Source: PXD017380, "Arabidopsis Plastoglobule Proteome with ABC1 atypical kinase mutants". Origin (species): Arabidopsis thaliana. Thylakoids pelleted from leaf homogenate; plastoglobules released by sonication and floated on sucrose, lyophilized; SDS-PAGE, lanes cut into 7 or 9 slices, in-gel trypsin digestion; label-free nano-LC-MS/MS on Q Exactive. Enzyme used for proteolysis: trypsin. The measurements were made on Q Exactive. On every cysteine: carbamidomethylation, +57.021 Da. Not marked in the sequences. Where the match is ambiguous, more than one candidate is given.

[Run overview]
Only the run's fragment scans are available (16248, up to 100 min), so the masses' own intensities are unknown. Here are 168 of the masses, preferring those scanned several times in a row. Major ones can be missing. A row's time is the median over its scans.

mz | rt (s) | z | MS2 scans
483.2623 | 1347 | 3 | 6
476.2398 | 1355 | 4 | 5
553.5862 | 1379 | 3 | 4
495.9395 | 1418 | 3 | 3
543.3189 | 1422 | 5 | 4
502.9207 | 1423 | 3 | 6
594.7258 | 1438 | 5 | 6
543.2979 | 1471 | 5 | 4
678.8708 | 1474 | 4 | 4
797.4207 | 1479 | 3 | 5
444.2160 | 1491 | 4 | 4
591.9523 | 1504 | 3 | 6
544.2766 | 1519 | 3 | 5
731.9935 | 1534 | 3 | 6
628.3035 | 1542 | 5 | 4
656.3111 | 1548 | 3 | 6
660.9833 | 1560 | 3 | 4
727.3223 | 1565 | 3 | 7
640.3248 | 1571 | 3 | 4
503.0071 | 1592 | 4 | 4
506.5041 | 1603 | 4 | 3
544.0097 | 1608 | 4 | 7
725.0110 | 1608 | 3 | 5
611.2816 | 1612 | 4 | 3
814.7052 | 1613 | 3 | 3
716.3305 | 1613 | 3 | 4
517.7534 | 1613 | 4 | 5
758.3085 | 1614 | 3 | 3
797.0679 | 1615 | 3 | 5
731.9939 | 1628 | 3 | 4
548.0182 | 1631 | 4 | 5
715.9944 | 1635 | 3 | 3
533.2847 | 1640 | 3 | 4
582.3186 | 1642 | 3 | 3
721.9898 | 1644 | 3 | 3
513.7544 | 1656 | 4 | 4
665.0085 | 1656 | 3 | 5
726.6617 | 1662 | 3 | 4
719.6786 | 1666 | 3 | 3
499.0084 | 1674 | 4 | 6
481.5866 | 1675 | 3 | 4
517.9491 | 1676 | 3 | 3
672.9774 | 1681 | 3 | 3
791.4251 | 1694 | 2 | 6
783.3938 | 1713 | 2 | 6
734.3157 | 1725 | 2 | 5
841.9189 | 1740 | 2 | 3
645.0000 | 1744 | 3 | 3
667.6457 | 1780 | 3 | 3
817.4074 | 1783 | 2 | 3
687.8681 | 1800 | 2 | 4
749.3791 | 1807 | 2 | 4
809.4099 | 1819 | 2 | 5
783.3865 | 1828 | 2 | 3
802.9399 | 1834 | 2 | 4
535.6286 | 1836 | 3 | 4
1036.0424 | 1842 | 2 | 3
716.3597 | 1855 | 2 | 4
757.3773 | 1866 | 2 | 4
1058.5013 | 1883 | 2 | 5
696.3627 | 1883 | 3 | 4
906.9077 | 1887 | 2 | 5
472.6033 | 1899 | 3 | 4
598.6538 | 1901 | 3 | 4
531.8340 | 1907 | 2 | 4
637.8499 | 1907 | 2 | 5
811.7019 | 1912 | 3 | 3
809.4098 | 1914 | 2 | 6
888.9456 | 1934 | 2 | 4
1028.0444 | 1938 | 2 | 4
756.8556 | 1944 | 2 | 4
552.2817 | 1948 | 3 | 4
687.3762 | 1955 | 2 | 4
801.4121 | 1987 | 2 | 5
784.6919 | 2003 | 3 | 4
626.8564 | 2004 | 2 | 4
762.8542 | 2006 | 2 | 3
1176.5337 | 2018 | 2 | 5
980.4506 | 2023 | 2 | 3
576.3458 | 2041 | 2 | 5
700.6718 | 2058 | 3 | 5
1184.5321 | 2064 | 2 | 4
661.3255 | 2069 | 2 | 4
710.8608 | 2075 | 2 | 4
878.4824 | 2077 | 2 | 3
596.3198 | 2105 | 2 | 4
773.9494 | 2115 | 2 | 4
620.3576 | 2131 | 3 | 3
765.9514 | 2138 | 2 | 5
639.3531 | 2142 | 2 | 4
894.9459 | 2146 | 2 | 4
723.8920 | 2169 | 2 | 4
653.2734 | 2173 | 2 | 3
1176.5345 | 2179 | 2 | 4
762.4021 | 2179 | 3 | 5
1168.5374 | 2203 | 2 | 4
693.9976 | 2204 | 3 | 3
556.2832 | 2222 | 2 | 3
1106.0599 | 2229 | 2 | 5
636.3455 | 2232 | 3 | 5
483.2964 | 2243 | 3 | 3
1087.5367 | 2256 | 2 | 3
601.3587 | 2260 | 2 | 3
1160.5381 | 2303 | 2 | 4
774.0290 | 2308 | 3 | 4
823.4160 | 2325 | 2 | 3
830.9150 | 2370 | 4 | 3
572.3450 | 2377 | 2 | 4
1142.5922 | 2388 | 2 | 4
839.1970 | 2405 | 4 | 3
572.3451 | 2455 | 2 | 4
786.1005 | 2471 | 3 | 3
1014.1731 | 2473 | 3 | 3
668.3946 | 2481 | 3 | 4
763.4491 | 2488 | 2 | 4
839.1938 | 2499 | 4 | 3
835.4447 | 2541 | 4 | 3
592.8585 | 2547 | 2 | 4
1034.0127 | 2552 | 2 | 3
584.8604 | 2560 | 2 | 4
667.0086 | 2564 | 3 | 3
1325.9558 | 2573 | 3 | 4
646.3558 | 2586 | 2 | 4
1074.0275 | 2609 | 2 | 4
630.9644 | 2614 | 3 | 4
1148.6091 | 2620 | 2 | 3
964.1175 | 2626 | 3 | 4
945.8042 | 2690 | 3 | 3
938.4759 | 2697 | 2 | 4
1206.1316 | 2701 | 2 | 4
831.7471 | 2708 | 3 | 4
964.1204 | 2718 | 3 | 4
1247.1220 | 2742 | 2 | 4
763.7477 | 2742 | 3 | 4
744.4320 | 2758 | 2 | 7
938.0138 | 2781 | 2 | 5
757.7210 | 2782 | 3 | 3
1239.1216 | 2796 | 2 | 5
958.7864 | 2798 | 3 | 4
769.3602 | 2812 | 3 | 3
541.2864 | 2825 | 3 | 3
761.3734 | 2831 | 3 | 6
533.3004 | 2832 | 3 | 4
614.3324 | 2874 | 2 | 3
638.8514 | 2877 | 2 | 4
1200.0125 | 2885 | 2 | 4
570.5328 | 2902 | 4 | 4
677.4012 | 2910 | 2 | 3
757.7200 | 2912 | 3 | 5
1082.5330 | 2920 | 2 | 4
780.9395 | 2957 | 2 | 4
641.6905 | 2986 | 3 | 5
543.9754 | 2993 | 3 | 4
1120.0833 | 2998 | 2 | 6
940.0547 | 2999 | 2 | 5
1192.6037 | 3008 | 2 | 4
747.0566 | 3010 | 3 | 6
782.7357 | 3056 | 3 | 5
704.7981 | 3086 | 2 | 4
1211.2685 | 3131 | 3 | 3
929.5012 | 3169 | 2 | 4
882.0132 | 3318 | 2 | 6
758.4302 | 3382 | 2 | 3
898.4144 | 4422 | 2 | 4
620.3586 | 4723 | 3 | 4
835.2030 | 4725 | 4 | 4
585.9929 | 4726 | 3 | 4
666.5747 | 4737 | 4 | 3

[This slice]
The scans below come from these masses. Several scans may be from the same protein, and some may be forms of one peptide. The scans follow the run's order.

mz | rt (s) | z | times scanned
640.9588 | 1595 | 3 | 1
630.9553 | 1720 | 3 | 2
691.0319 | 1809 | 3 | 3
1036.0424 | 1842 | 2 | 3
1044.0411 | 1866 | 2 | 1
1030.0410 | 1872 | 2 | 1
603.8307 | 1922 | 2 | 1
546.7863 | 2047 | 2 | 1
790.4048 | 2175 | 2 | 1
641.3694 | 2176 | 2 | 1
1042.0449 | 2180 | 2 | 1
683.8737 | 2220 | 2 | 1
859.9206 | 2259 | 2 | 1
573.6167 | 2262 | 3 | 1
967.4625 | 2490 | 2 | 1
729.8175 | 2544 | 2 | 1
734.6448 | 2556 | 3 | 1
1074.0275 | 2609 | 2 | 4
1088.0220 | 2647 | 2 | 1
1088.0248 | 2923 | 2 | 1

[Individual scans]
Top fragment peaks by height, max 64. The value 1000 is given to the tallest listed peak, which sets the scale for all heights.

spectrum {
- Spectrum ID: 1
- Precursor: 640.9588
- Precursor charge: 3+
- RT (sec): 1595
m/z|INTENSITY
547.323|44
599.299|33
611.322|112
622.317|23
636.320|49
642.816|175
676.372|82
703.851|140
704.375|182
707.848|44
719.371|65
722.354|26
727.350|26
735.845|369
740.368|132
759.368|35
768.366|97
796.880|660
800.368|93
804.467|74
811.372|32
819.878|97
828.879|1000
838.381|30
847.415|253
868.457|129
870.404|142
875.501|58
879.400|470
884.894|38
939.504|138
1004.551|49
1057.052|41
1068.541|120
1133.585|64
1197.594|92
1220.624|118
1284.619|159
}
Matched peaks:
  740.368 y(6)
  868.457 y(7)
  939.504 y(8)
  1068.541 y(9)
  1197.594 y(10)
  599.299 y(10)^2
  1284.619 y(11)
  642.816 y(11)^2
  735.845 y(13)^2
  800.368 y(14)^2
  828.879 y(15)^2
  879.400 y(16)^2
  676.372 y(6)-CH4SO
  722.354 y(6)-H2O
  804.467 y(7)-CH4SO
  875.501 y(8)-CH4SO
  1004.551 y(9)-CH4SO
  1133.585 y(10)-CH4SO
  1220.624 y(11)-CH4SO
  703.851 y(13)-CH4SO^2
  768.366 y(14)-CH4SO^2
  796.880 y(15)-CH4SO^2
  819.878 y(15)-H2O^2
  870.404 y(16)-H2O^2
Candidate sequences:
- YTGEGESEEAKE(+14.02)GM(+15.99)FVK	0.40
- YTGEGESEEAKEGM(+15.99)FVK(+14.02)	0.25
Protein: Fructose-bisphosphate aldolase 2, chloroplastic (FBA2, Q944G9) (or a close relative), if the peptide is right

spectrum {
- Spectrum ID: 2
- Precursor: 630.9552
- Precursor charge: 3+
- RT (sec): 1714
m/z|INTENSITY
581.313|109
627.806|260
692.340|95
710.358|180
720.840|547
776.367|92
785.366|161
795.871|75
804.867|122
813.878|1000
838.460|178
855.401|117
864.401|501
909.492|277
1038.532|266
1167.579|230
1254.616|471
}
Matched peaks:
  581.313 y(5)
  710.358 y(6)
  838.460 y(7)
  909.492 y(8)
  1038.532 y(9)
  1167.579 y(10)
  1254.616 y(11)
  627.806 y(11)^2
  692.340 y(12)^2
  720.840 y(13)^2
  785.366 y(14)^2
  813.878 y(15)^2
  864.401 y(16)^2
  776.367 y(14)-H2O^2
  804.867 y(15)-H2O^2
  855.401 y(16)-H2O^2
Candidate sequences:
- YTGEGESEEAKEGMFVK	0.99
Protein: Fructose-bisphosphate aldolase 2, chloroplastic (FBA2, Q944G9) (or a close relative)

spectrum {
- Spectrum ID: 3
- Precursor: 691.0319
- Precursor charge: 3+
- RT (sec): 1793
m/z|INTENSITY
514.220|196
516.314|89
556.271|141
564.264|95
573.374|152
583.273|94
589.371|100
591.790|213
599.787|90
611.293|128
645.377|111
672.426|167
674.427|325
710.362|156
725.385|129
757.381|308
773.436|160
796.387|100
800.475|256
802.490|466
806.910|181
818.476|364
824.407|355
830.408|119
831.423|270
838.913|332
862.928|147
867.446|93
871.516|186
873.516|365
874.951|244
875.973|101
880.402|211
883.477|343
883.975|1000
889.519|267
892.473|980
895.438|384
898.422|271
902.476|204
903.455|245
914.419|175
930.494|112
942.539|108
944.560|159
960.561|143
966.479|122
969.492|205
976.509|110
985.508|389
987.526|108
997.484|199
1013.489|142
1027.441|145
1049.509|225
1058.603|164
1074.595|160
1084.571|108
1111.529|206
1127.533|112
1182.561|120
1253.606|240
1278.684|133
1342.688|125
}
Matched peaks: nothing assigned
Candidate sequences: no confident match

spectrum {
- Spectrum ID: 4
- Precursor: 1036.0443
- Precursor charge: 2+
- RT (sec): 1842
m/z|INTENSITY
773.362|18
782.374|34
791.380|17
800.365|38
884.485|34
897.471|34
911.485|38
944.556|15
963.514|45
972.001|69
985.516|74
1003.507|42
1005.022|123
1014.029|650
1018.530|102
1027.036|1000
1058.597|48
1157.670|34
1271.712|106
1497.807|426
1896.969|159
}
Matched peaks:
  944.556 y(9)
  1058.597 y(10)
  1157.670 y(11)
  1271.712 y(12)
  1497.807 y(14)
  884.485 y(17)^2
  985.516 y(18)^2
  800.365 b(7)
  1896.969 b(18)
  791.380 b(15)-H2O^2
  1027.036 p-H2O^2
Candidate sequences:
- TW(+15.99)GGRPENVNAAQTTLLAR	0.40
Protein: Fructose-bisphosphate aldolase 2, chloroplastic (FBA2, Q944G9), if the peptide is right

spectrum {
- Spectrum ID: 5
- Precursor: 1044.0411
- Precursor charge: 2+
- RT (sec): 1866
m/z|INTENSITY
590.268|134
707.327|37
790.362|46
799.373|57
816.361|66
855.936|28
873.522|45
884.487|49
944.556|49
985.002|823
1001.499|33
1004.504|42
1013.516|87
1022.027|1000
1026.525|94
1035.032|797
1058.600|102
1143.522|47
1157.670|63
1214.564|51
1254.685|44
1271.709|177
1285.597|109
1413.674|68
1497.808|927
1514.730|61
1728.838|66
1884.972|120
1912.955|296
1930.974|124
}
Matched peaks:
  873.522 y(8)
  944.556 y(9)
  1058.600 y(10)
  1157.670 y(11)
  1271.709 y(12)
  1497.808 y(14)
  884.487 y(17)^2
  590.268 b(5)
  816.361 b(7)
  1143.522 b(10)
  1214.564 b(11)
  1285.597 b(12)
  1413.674 b(13)
  707.327 b(13)^2
  1728.838 b(16)
  1912.955 b(18)
  1254.685 y(12)-NH3
  985.002 y(18)-NH3^2
  799.373 b(15)-H2O^2
  1884.972 a(18)
  1035.032 p-H2O^2
Candidate sequences:
- TW(+31.99)GGRPENVNAAQTTLLAR	0.85
Protein: Fructose-bisphosphate aldolase 2, chloroplastic (FBA2, Q944G9)

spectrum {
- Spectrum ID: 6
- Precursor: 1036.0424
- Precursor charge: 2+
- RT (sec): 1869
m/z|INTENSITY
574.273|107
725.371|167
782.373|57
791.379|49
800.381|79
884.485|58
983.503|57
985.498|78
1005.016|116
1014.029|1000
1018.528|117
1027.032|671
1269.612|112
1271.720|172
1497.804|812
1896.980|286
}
Matched peaks:
  1271.720 y(12)
  1497.804 y(14)
  884.485 y(17)^2
  985.498 y(18)^2
  574.273 b(5)
  800.381 b(7)
  1269.612 b(12)
  1896.980 b(18)
  782.373 b(7)-H2O
  791.379 b(15)-H2O^2
  1027.032 p-H2O^2
Candidate sequences:
- TW(+15.99)GGRPENVNAAQTTLLAR	0.40
Protein: Fructose-bisphosphate aldolase 2, chloroplastic (FBA2, Q944G9), if the peptide is right

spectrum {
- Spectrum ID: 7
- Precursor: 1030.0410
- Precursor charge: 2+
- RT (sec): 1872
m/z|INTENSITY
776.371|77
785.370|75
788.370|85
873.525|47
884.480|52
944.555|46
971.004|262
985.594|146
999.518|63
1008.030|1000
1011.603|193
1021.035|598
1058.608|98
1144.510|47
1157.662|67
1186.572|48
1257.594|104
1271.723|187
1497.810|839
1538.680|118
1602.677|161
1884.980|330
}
Compared with scan 5, this peptide measures about 28.00 Da lighter. Recurring here: scan 5's y(8), y(9), y(10), y(11), y(12), y(14) and y(17)^2. Moved by the same mass: scan 5's b(7) to 788.370, b(11) to 1186.572, b(12) to 1257.594, b(18) to 1884.980.
Matched peaks:
  873.525 y(8)
  944.555 y(9)
  1058.608 y(10)
  1157.662 y(11)
  1271.723 y(12)
  1497.810 y(14)
  884.480 y(17)^2
  788.370 b(7)
  1186.572 b(11)
  1257.594 b(12)
  1884.980 b(18)
  971.004 y(18)-NH3^2
  785.370 b(15)-H2O^2
  1021.035 p-H2O^2
Candidate sequences:
- TW(+3.99)GGRPENVNAAQTTLLAR	0.85
Protein: Fructose-bisphosphate aldolase 2, chloroplastic (FBA2, Q944G9)

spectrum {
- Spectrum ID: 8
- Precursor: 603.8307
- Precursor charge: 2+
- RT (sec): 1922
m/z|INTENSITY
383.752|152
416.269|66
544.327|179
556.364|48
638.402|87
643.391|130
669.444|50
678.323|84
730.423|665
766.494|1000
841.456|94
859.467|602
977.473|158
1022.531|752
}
Matched peaks:
  544.327 y(4)
  643.391 y(5)
  730.423 y(6)
  859.467 y(7)
  1022.531 y(8)
  841.456 y(7)-H2O
Candidate sequences:
- ALYESVQQLR	0.99
Protein: ATP phosphoribosyltransferase 2, chloroplastic (HISN1B, Q8GSJ1)

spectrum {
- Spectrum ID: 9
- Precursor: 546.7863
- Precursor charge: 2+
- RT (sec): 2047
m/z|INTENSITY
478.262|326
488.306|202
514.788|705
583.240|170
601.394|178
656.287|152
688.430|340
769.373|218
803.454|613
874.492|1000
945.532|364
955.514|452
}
Matched peaks:
  488.306 y(4)
  601.394 y(5)
  688.430 y(6)
  803.454 y(7)
  874.492 y(8)
  945.532 y(9)
  656.287 b(7)-CH4SO
  769.373 b(8)-CH4SO
  514.788 p-CH4SO^2
Candidate sequences:
- M(+15.99)AADSLDLLK	0.99
Protein: ATP phosphoribosyltransferase 2, chloroplastic (HISN1B, Q8GSJ1)

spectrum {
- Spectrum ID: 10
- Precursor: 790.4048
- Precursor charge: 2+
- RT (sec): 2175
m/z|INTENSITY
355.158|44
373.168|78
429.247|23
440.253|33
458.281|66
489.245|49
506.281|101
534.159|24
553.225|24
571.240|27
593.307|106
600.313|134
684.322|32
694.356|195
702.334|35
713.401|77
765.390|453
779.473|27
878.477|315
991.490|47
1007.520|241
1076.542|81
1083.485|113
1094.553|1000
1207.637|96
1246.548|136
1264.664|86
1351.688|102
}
Matched peaks:
  593.307 y(5)
  694.356 y(6)
  765.390 y(7)
  878.477 y(8)
  1007.520 y(9)
  1094.553 y(10)
  1207.637 y(11)
  1264.664 y(12)
  1351.688 y(13)
  702.334 b(7)
  489.245 y(4)-NH3
  1076.542 y(10)-H2O
  684.322 b(7)-H2O
Candidate sequences:
- LDSGISEIATSPSFR	0.99
Protein: Divinyl chlorophyllide a 8-vinyl-reductase, chloroplastic (DVR, Q1H537)

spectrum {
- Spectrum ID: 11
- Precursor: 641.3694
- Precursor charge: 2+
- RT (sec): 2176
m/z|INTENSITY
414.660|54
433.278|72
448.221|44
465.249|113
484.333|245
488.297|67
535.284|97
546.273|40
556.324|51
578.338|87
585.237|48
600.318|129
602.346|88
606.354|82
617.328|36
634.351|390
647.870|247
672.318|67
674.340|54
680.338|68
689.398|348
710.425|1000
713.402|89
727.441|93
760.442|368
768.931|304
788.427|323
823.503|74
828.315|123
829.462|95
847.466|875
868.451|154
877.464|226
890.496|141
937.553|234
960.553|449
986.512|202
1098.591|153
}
Matched peaks: nothing assigned
Candidate sequences: no peptide assigned

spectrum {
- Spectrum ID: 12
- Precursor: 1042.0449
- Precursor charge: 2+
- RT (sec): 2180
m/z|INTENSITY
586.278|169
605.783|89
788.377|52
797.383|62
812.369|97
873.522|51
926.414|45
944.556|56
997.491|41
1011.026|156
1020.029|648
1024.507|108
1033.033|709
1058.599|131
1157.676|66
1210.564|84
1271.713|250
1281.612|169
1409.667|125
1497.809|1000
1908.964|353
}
Relative to scan 5, this peptide measures about 3.99 Da lighter. Shared peaks include scan 5's y(8), y(9), y(10), y(11), y(12) and y(14). Shifted by that mass: that scan's b(5) to 586.278, b(7) to 812.369, b(11) to 1210.564, b(12) to 1281.612, b(13) to 1409.667.
Matched peaks:
  873.522 y(8)
  944.556 y(9)
  1058.599 y(10)
  1157.676 y(11)
  1271.713 y(12)
  1497.809 y(14)
  586.278 b(5)
  812.369 b(7)
  926.414 b(8)
  1210.564 b(11)
  605.783 b(11)^2
  1281.612 b(12)
  1409.667 b(13)
  1908.964 b(18)
  797.383 b(15)-H2O^2
  1033.033 p-H2O^2
Candidate sequences:
- (+27.99)-TWGGRPENVNAAQTTLLAR	0.80
- T(+27.99)WGGRPENVNAAQTTLLAR	0.05
Protein: Fructose-bisphosphate aldolase 2, chloroplastic (FBA2, Q944G9)

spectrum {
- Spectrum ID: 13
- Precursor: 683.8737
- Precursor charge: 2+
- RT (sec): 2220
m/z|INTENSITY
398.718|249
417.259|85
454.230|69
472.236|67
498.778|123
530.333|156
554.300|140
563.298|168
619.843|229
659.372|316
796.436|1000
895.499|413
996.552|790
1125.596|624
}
Matched peaks:
  530.333 y(4)
  659.372 y(5)
  796.436 y(6)
  398.718 y(6)^2
  895.499 y(7)
  996.552 y(8)
  498.778 y(8)^2
  1125.596 y(9)
  563.298 y(9)^2
  619.843 y(10)^2
  472.236 b(5)
  554.300 y(9)-H2O^2
  454.230 b(5)-H2O
Candidate sequences:
- GALETVHEILER	0.99
Protein: ATP phosphoribosyltransferase 2, chloroplastic (HISN1B, Q8GSJ1)

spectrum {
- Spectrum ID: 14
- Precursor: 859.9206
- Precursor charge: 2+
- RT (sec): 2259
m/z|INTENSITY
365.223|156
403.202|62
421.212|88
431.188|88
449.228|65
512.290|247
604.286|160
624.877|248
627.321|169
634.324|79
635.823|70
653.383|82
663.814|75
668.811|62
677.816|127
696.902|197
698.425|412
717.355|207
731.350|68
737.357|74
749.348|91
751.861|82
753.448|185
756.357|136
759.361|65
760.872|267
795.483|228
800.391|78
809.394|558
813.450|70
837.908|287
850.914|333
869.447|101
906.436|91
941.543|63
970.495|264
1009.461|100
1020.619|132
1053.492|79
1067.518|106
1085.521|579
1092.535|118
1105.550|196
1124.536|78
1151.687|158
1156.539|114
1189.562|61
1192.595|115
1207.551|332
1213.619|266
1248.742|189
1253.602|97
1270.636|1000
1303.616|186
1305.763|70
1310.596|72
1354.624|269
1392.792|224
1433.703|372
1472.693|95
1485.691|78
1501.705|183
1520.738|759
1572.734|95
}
Matched peaks:
  365.223 y(3)
  512.290 y(4)
  627.321 y(5)
  756.357 y(6)
  869.447 y(7)
  970.495 y(8)
  1085.521 y(9)
  1213.619 y(10)
  1270.636 y(11)
  635.823 y(11)^2
  1433.703 y(12)
  717.355 y(12)^2
  1520.738 y(13)
  760.872 y(13)^2
  809.394 y(14)^2
  634.324 b(6)
  749.348 b(7)
  1092.535 b(10)
  1207.551 b(11)
  604.286 b(11)^2
  1354.624 b(12)
  677.816 b(12)^2
  1501.705 b(13)
  1572.734 b(14)
  1067.518 y(9)-H2O
  1253.602 y(11)-NH3
  751.861 y(13)-H2O^2
  800.391 y(14)-H2O^2
  668.811 b(12)-H2O^2
  850.914 p-H2O^2
Candidate sequences:
- TPSYGKDTLEDFFAK	0.99
Protein: Divinyl chlorophyllide a 8-vinyl-reductase, chloroplastic (DVR, Q1H537)

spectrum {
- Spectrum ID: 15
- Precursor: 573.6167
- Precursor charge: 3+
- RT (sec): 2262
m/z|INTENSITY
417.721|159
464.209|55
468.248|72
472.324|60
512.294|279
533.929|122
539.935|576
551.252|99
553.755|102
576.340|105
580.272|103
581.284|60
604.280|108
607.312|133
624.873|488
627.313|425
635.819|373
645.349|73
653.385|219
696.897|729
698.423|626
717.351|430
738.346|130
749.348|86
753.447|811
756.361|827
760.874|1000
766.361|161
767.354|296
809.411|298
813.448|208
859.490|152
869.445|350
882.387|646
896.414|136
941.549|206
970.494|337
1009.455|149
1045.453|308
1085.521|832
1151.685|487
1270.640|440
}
The same neutral mass as scan 14, at another charge and at about the same time. Shared peaks include scan 14's y(6), y(7), y(8), y(9), y(11), y(11)^2, y(12)^2 and y(13)^2.
Matched peaks:
  512.294 y(4)
  627.313 y(5)
  756.361 y(6)
  869.445 y(7)
  970.494 y(8)
  1085.521 y(9)
  607.312 y(10)^2
  1270.640 y(11)
  635.819 y(11)^2
  717.351 y(12)^2
  760.874 y(13)^2
  539.935 y(14)^3
  749.348 b(7)
  604.280 b(11)^2
  738.346 y(6)-H2O
Candidate sequences:
- TPSYGKDTLEDFFAK	0.99
Protein: Divinyl chlorophyllide a 8-vinyl-reductase, chloroplastic (DVR, Q1H537)

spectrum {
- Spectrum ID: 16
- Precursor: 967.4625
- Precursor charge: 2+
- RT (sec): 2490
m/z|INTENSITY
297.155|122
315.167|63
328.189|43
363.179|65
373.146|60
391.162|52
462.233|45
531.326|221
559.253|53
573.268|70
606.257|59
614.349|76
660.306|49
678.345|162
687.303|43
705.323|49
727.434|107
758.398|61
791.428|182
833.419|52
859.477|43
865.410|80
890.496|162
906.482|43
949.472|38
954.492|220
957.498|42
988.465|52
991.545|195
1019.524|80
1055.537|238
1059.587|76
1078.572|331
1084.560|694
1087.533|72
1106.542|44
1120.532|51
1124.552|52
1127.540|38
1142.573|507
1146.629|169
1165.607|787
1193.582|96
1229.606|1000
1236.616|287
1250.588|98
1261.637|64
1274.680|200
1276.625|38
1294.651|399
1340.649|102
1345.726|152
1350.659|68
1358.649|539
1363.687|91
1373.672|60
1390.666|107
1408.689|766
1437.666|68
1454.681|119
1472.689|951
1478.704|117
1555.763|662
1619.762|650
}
Matched peaks:
  678.345 y(5)
  791.428 y(6)
  954.492 y(7)
  1055.537 y(8)
  1142.573 y(9)
  1229.606 y(10)
  1358.649 y(11)
  1472.689 y(12)
  1619.762 y(13)
  315.167 b(3)
  462.233 b(4)
  705.323 b(6)
  614.349 y(5)-CH4SO
  727.434 y(6)-CH4SO
  890.496 y(7)-CH4SO
  991.545 y(8)-CH4SO
  1078.572 y(9)-CH4SO
  1124.552 y(9)-H2O
  1165.607 y(10)-CH4SO
  1294.651 y(11)-CH4SO
  1340.649 y(11)-H2O
  1408.689 y(12)-CH4SO
  1454.681 y(12)-H2O
  1555.763 y(13)-CH4SO
  865.410 y(14)-H2O^2
  297.155 b(3)-H2O
  559.253 b(5)-NH3
  391.162 int(FNE)
Candidate sequences:
- VSQFNESSTYLM(+15.99)GWLR	0.85
- VSQFNESSTYLMGW(+15.99)LR	0.15
Protein: Photosystem I P700 chlorophyll a apoprotein A2 (psaB, P56767)

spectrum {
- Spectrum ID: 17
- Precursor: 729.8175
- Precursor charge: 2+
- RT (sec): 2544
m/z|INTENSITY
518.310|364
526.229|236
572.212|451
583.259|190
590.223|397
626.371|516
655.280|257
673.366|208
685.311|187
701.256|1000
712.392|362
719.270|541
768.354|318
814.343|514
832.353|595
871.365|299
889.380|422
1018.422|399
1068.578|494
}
Matched peaks:
  590.223 b(6)
  719.270 b(7)
  832.353 b(8)
  889.380 b(9)
  1018.422 b(10)
  526.229 b(6)-CH4SO
  572.212 b(6)-H2O
  701.256 b(7)-H2O
  768.354 b(8)-CH4SO
  814.343 b(8)-H2O
  871.365 b(9)-H2O
Candidate sequences:
- EGM(+15.99)AGQELGEQFF	0.90
Protein: Divinyl chlorophyllide a 8-vinyl-reductase, chloroplastic (DVR, Q1H537)

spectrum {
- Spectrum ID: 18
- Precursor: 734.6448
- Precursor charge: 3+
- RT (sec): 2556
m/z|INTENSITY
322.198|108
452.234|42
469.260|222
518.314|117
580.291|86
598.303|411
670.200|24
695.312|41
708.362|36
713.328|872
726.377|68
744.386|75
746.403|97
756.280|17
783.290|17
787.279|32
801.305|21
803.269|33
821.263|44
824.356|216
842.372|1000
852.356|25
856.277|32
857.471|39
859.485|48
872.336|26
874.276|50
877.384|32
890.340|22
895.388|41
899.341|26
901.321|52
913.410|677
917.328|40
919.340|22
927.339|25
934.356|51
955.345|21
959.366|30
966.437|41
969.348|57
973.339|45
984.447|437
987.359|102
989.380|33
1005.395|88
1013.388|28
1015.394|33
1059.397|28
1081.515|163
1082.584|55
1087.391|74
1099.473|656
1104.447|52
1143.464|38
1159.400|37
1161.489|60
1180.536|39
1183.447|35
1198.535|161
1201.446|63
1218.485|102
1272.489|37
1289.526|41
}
Matched peaks: nothing assigned
Candidate sequences: unassigned

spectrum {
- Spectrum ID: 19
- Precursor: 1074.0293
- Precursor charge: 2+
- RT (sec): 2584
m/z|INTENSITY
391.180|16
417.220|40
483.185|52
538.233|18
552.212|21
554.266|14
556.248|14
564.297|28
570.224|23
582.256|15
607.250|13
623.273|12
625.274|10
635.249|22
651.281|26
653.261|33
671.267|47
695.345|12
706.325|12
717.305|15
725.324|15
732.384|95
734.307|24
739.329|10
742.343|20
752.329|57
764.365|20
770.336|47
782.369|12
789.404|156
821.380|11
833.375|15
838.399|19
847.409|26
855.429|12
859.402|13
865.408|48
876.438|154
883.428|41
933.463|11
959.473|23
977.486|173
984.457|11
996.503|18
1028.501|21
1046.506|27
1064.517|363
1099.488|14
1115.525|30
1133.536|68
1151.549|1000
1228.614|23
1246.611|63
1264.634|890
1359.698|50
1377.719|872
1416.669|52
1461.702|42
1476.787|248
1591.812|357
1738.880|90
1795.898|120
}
Matched peaks:
  417.220 y(4)
  564.297 y(5)
  732.384 y(7)
  789.404 y(8)
  876.438 y(9)
  977.486 y(10)
  1064.517 y(11)
  1151.549 y(12)
  1264.634 y(13)
  1377.719 y(14)
  1476.787 y(15)
  1591.812 y(16)
  1738.880 y(17)
  1795.898 y(18)
  556.248 b(5)
  671.267 b(6)
  770.336 b(7)
  883.428 b(8)
  996.503 b(9)
  859.402 y(9)-NH3
  959.473 y(10)-H2O
  1046.506 y(11)-H2O
  1133.536 y(12)-H2O
  1246.611 y(13)-H2O
  1359.698 y(14)-H2O
  538.233 b(5)-H2O
  653.261 b(6)-H2O
  752.329 b(7)-H2O
  865.408 b(8)-H2O
  742.343 a(7)
  855.429 a(8)
Candidate sequences:
- TSYGFDVLLSSTSGPAFNAGR	0.99
Protein: Photosystem I P700 chlorophyll a apoprotein A2 (psaB, P56767)

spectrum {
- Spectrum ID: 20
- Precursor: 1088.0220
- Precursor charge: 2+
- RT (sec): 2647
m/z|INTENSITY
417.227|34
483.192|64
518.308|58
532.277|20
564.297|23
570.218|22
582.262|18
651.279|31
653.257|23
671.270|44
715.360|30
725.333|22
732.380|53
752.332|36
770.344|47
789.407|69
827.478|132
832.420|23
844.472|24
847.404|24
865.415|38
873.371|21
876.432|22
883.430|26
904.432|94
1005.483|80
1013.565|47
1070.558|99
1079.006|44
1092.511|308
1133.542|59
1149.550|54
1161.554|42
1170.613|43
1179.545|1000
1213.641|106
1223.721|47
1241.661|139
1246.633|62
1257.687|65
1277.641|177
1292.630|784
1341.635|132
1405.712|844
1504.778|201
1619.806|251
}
Against scan 19, the neutral mass is about 27.99 Da heavier. Recurring here: scan 19's b(6), b(7), b(8), y(4), y(5), y(7) and y(8). Moved by the same mass: scan 19's y(9) to 904.432, y(10) to 1005.483, y(11) to 1092.511, y(12) to 1179.545, y(13) to 1292.630.
Matched peaks:
  417.227 y(4)
  564.297 y(5)
  732.380 y(7)
  789.407 y(8)
  904.432 y(9)
  1005.483 y(10)
  1092.511 y(11)
  1179.545 y(12)
  1292.630 y(13)
  1405.712 y(14)
  1504.778 y(15)
  1619.806 y(16)
  671.270 b(6)
  770.344 b(7)
  883.430 b(8)
  715.360 y(7)-NH3
  1161.554 y(12)-H2O
  653.257 b(6)-H2O
  752.332 b(7)-H2O
  865.415 b(8)-H2O
  1079.006 p-H2O^2
  483.192 int(YGFD)
Candidate sequences:
- TSYGFDVLLSSTS(+27.99)GPAFNAGR	0.75
- TSYGFDVLLSST(+27.99)SGPAFNAGR	0.10
Protein: Photosystem I P700 chlorophyll a apoprotein A2 (psaB, P56767)

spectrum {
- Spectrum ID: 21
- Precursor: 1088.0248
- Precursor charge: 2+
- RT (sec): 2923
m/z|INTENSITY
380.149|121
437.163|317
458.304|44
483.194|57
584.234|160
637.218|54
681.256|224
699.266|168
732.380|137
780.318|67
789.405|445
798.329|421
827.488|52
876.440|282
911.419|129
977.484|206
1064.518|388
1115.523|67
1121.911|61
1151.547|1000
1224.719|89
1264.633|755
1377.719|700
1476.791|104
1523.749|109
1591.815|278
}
Relative to scan 19, this peptide measures about 27.99 Da heavier. Recurring here: that scan's y(9), y(10), y(11), y(12), y(13), y(14), y(15) and y(16). Moved by the same mass: that scan's b(5) to 584.234, b(6) to 699.266, b(7) to 798.329, b(8) to 911.419.
Matched peaks:
  732.380 y(7)
  789.405 y(8)
  876.440 y(9)
  977.484 y(10)
  1064.518 y(11)
  1151.547 y(12)
  1264.633 y(13)
  1377.719 y(14)
  1476.791 y(15)
  1591.815 y(16)
  380.149 b(3)
  437.163 b(4)
  584.234 b(5)
  699.266 b(6)
  798.329 b(7)
  911.419 b(8)
  681.256 b(6)-H2O
  780.318 b(7)-H2O
Candidate sequences:
- (+27.99)-TSYGFDVLLSSTSGPAFNAGR	0.80
- TS(+27.99)YGFDVLLSSTSGPAFNAGR	0.05
Protein: Photosystem I P700 chlorophyll a apoprotein A2 (psaB, P56767)

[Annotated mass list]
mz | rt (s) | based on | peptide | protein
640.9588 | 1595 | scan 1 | YTGEGESEEAKE(+14.02)GM(+15.99)FVK (only a guess) | FBA2 (or a close relative), if the peptide is right
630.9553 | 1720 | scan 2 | YTGEGESEEAKEGMFVK | FBA2 (or a close relative)
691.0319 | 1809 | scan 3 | unknown | -
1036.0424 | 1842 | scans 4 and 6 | TW(+15.99)GGRPENVNAAQTTLLAR (only a guess) | FBA2, if the peptide is right
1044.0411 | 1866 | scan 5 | TW(+31.99)GGRPENVNAAQTTLLAR | FBA2
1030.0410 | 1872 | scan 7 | TW(+3.99)GGRPENVNAAQTTLLAR | FBA2
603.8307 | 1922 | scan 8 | ALYESVQQLR | HISN1B
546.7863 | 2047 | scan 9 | M(+15.99)AADSLDLLK | HISN1B
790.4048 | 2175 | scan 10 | LDSGISEIATSPSFR | DVR
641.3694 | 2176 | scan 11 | unknown | -
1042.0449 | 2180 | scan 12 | (+27.99)-TWGGRPENVNAAQTTLLAR (site uncertain) | FBA2
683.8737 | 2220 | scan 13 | GALETVHEILER | HISN1B
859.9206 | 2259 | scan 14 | TPSYGKDTLEDFFAK | DVR
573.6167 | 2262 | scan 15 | TPSYGKDTLEDFFAK | DVR
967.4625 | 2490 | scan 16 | VSQFNESSTYLM(+15.99)GWLR (site uncertain) | psaB
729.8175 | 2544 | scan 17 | EGM(+15.99)AGQELGEQFF | DVR
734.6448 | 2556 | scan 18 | unknown | -
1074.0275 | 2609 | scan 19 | TSYGFDVLLSSTSGPAFNAGR | psaB
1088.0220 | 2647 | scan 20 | TSYGFDVLLSSTS(+27.99)GPAFNAGR (site uncertain) | psaB
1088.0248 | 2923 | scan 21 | (+27.99)-TSYGFDVLLSSTSGPAFNAGR (site uncertain) | psaB

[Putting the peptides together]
- Scans 2, 5, 7 and 12: 2 peptides of Fructose-bisphosphate aldolase 2, chloroplastic (FBA2, Q944G9). These scans cover residues 348-366 and 378-394 of its 398 residues. 1 of the peptides could also come from a close relative. Scans 1, 4 and 6 may belong here too.
- Scans 8, 9 and 13: 3 peptides of ATP phosphoribosyltransferase 2, chloroplastic (HISN1B, Q8GSJ1). These scans cover residues 90-99, 292-303 and 372-381 of its 413 residues.
- Scans 10, 14, 15 and 17: 3 peptides of Divinyl chlorophyllide a 8-vinyl-reductase, chloroplastic (DVR, Q1H537). These scans cover residues 63-77, 387-401 and 405-417 of its 417 residues.
- Scans 16, 19, 20 and 21: 2 peptides of Photosystem I P700 chlorophyll a apoprotein A2 (psaB, P56767). These scans cover residues 470-490 and 606-621 of its 734 residues.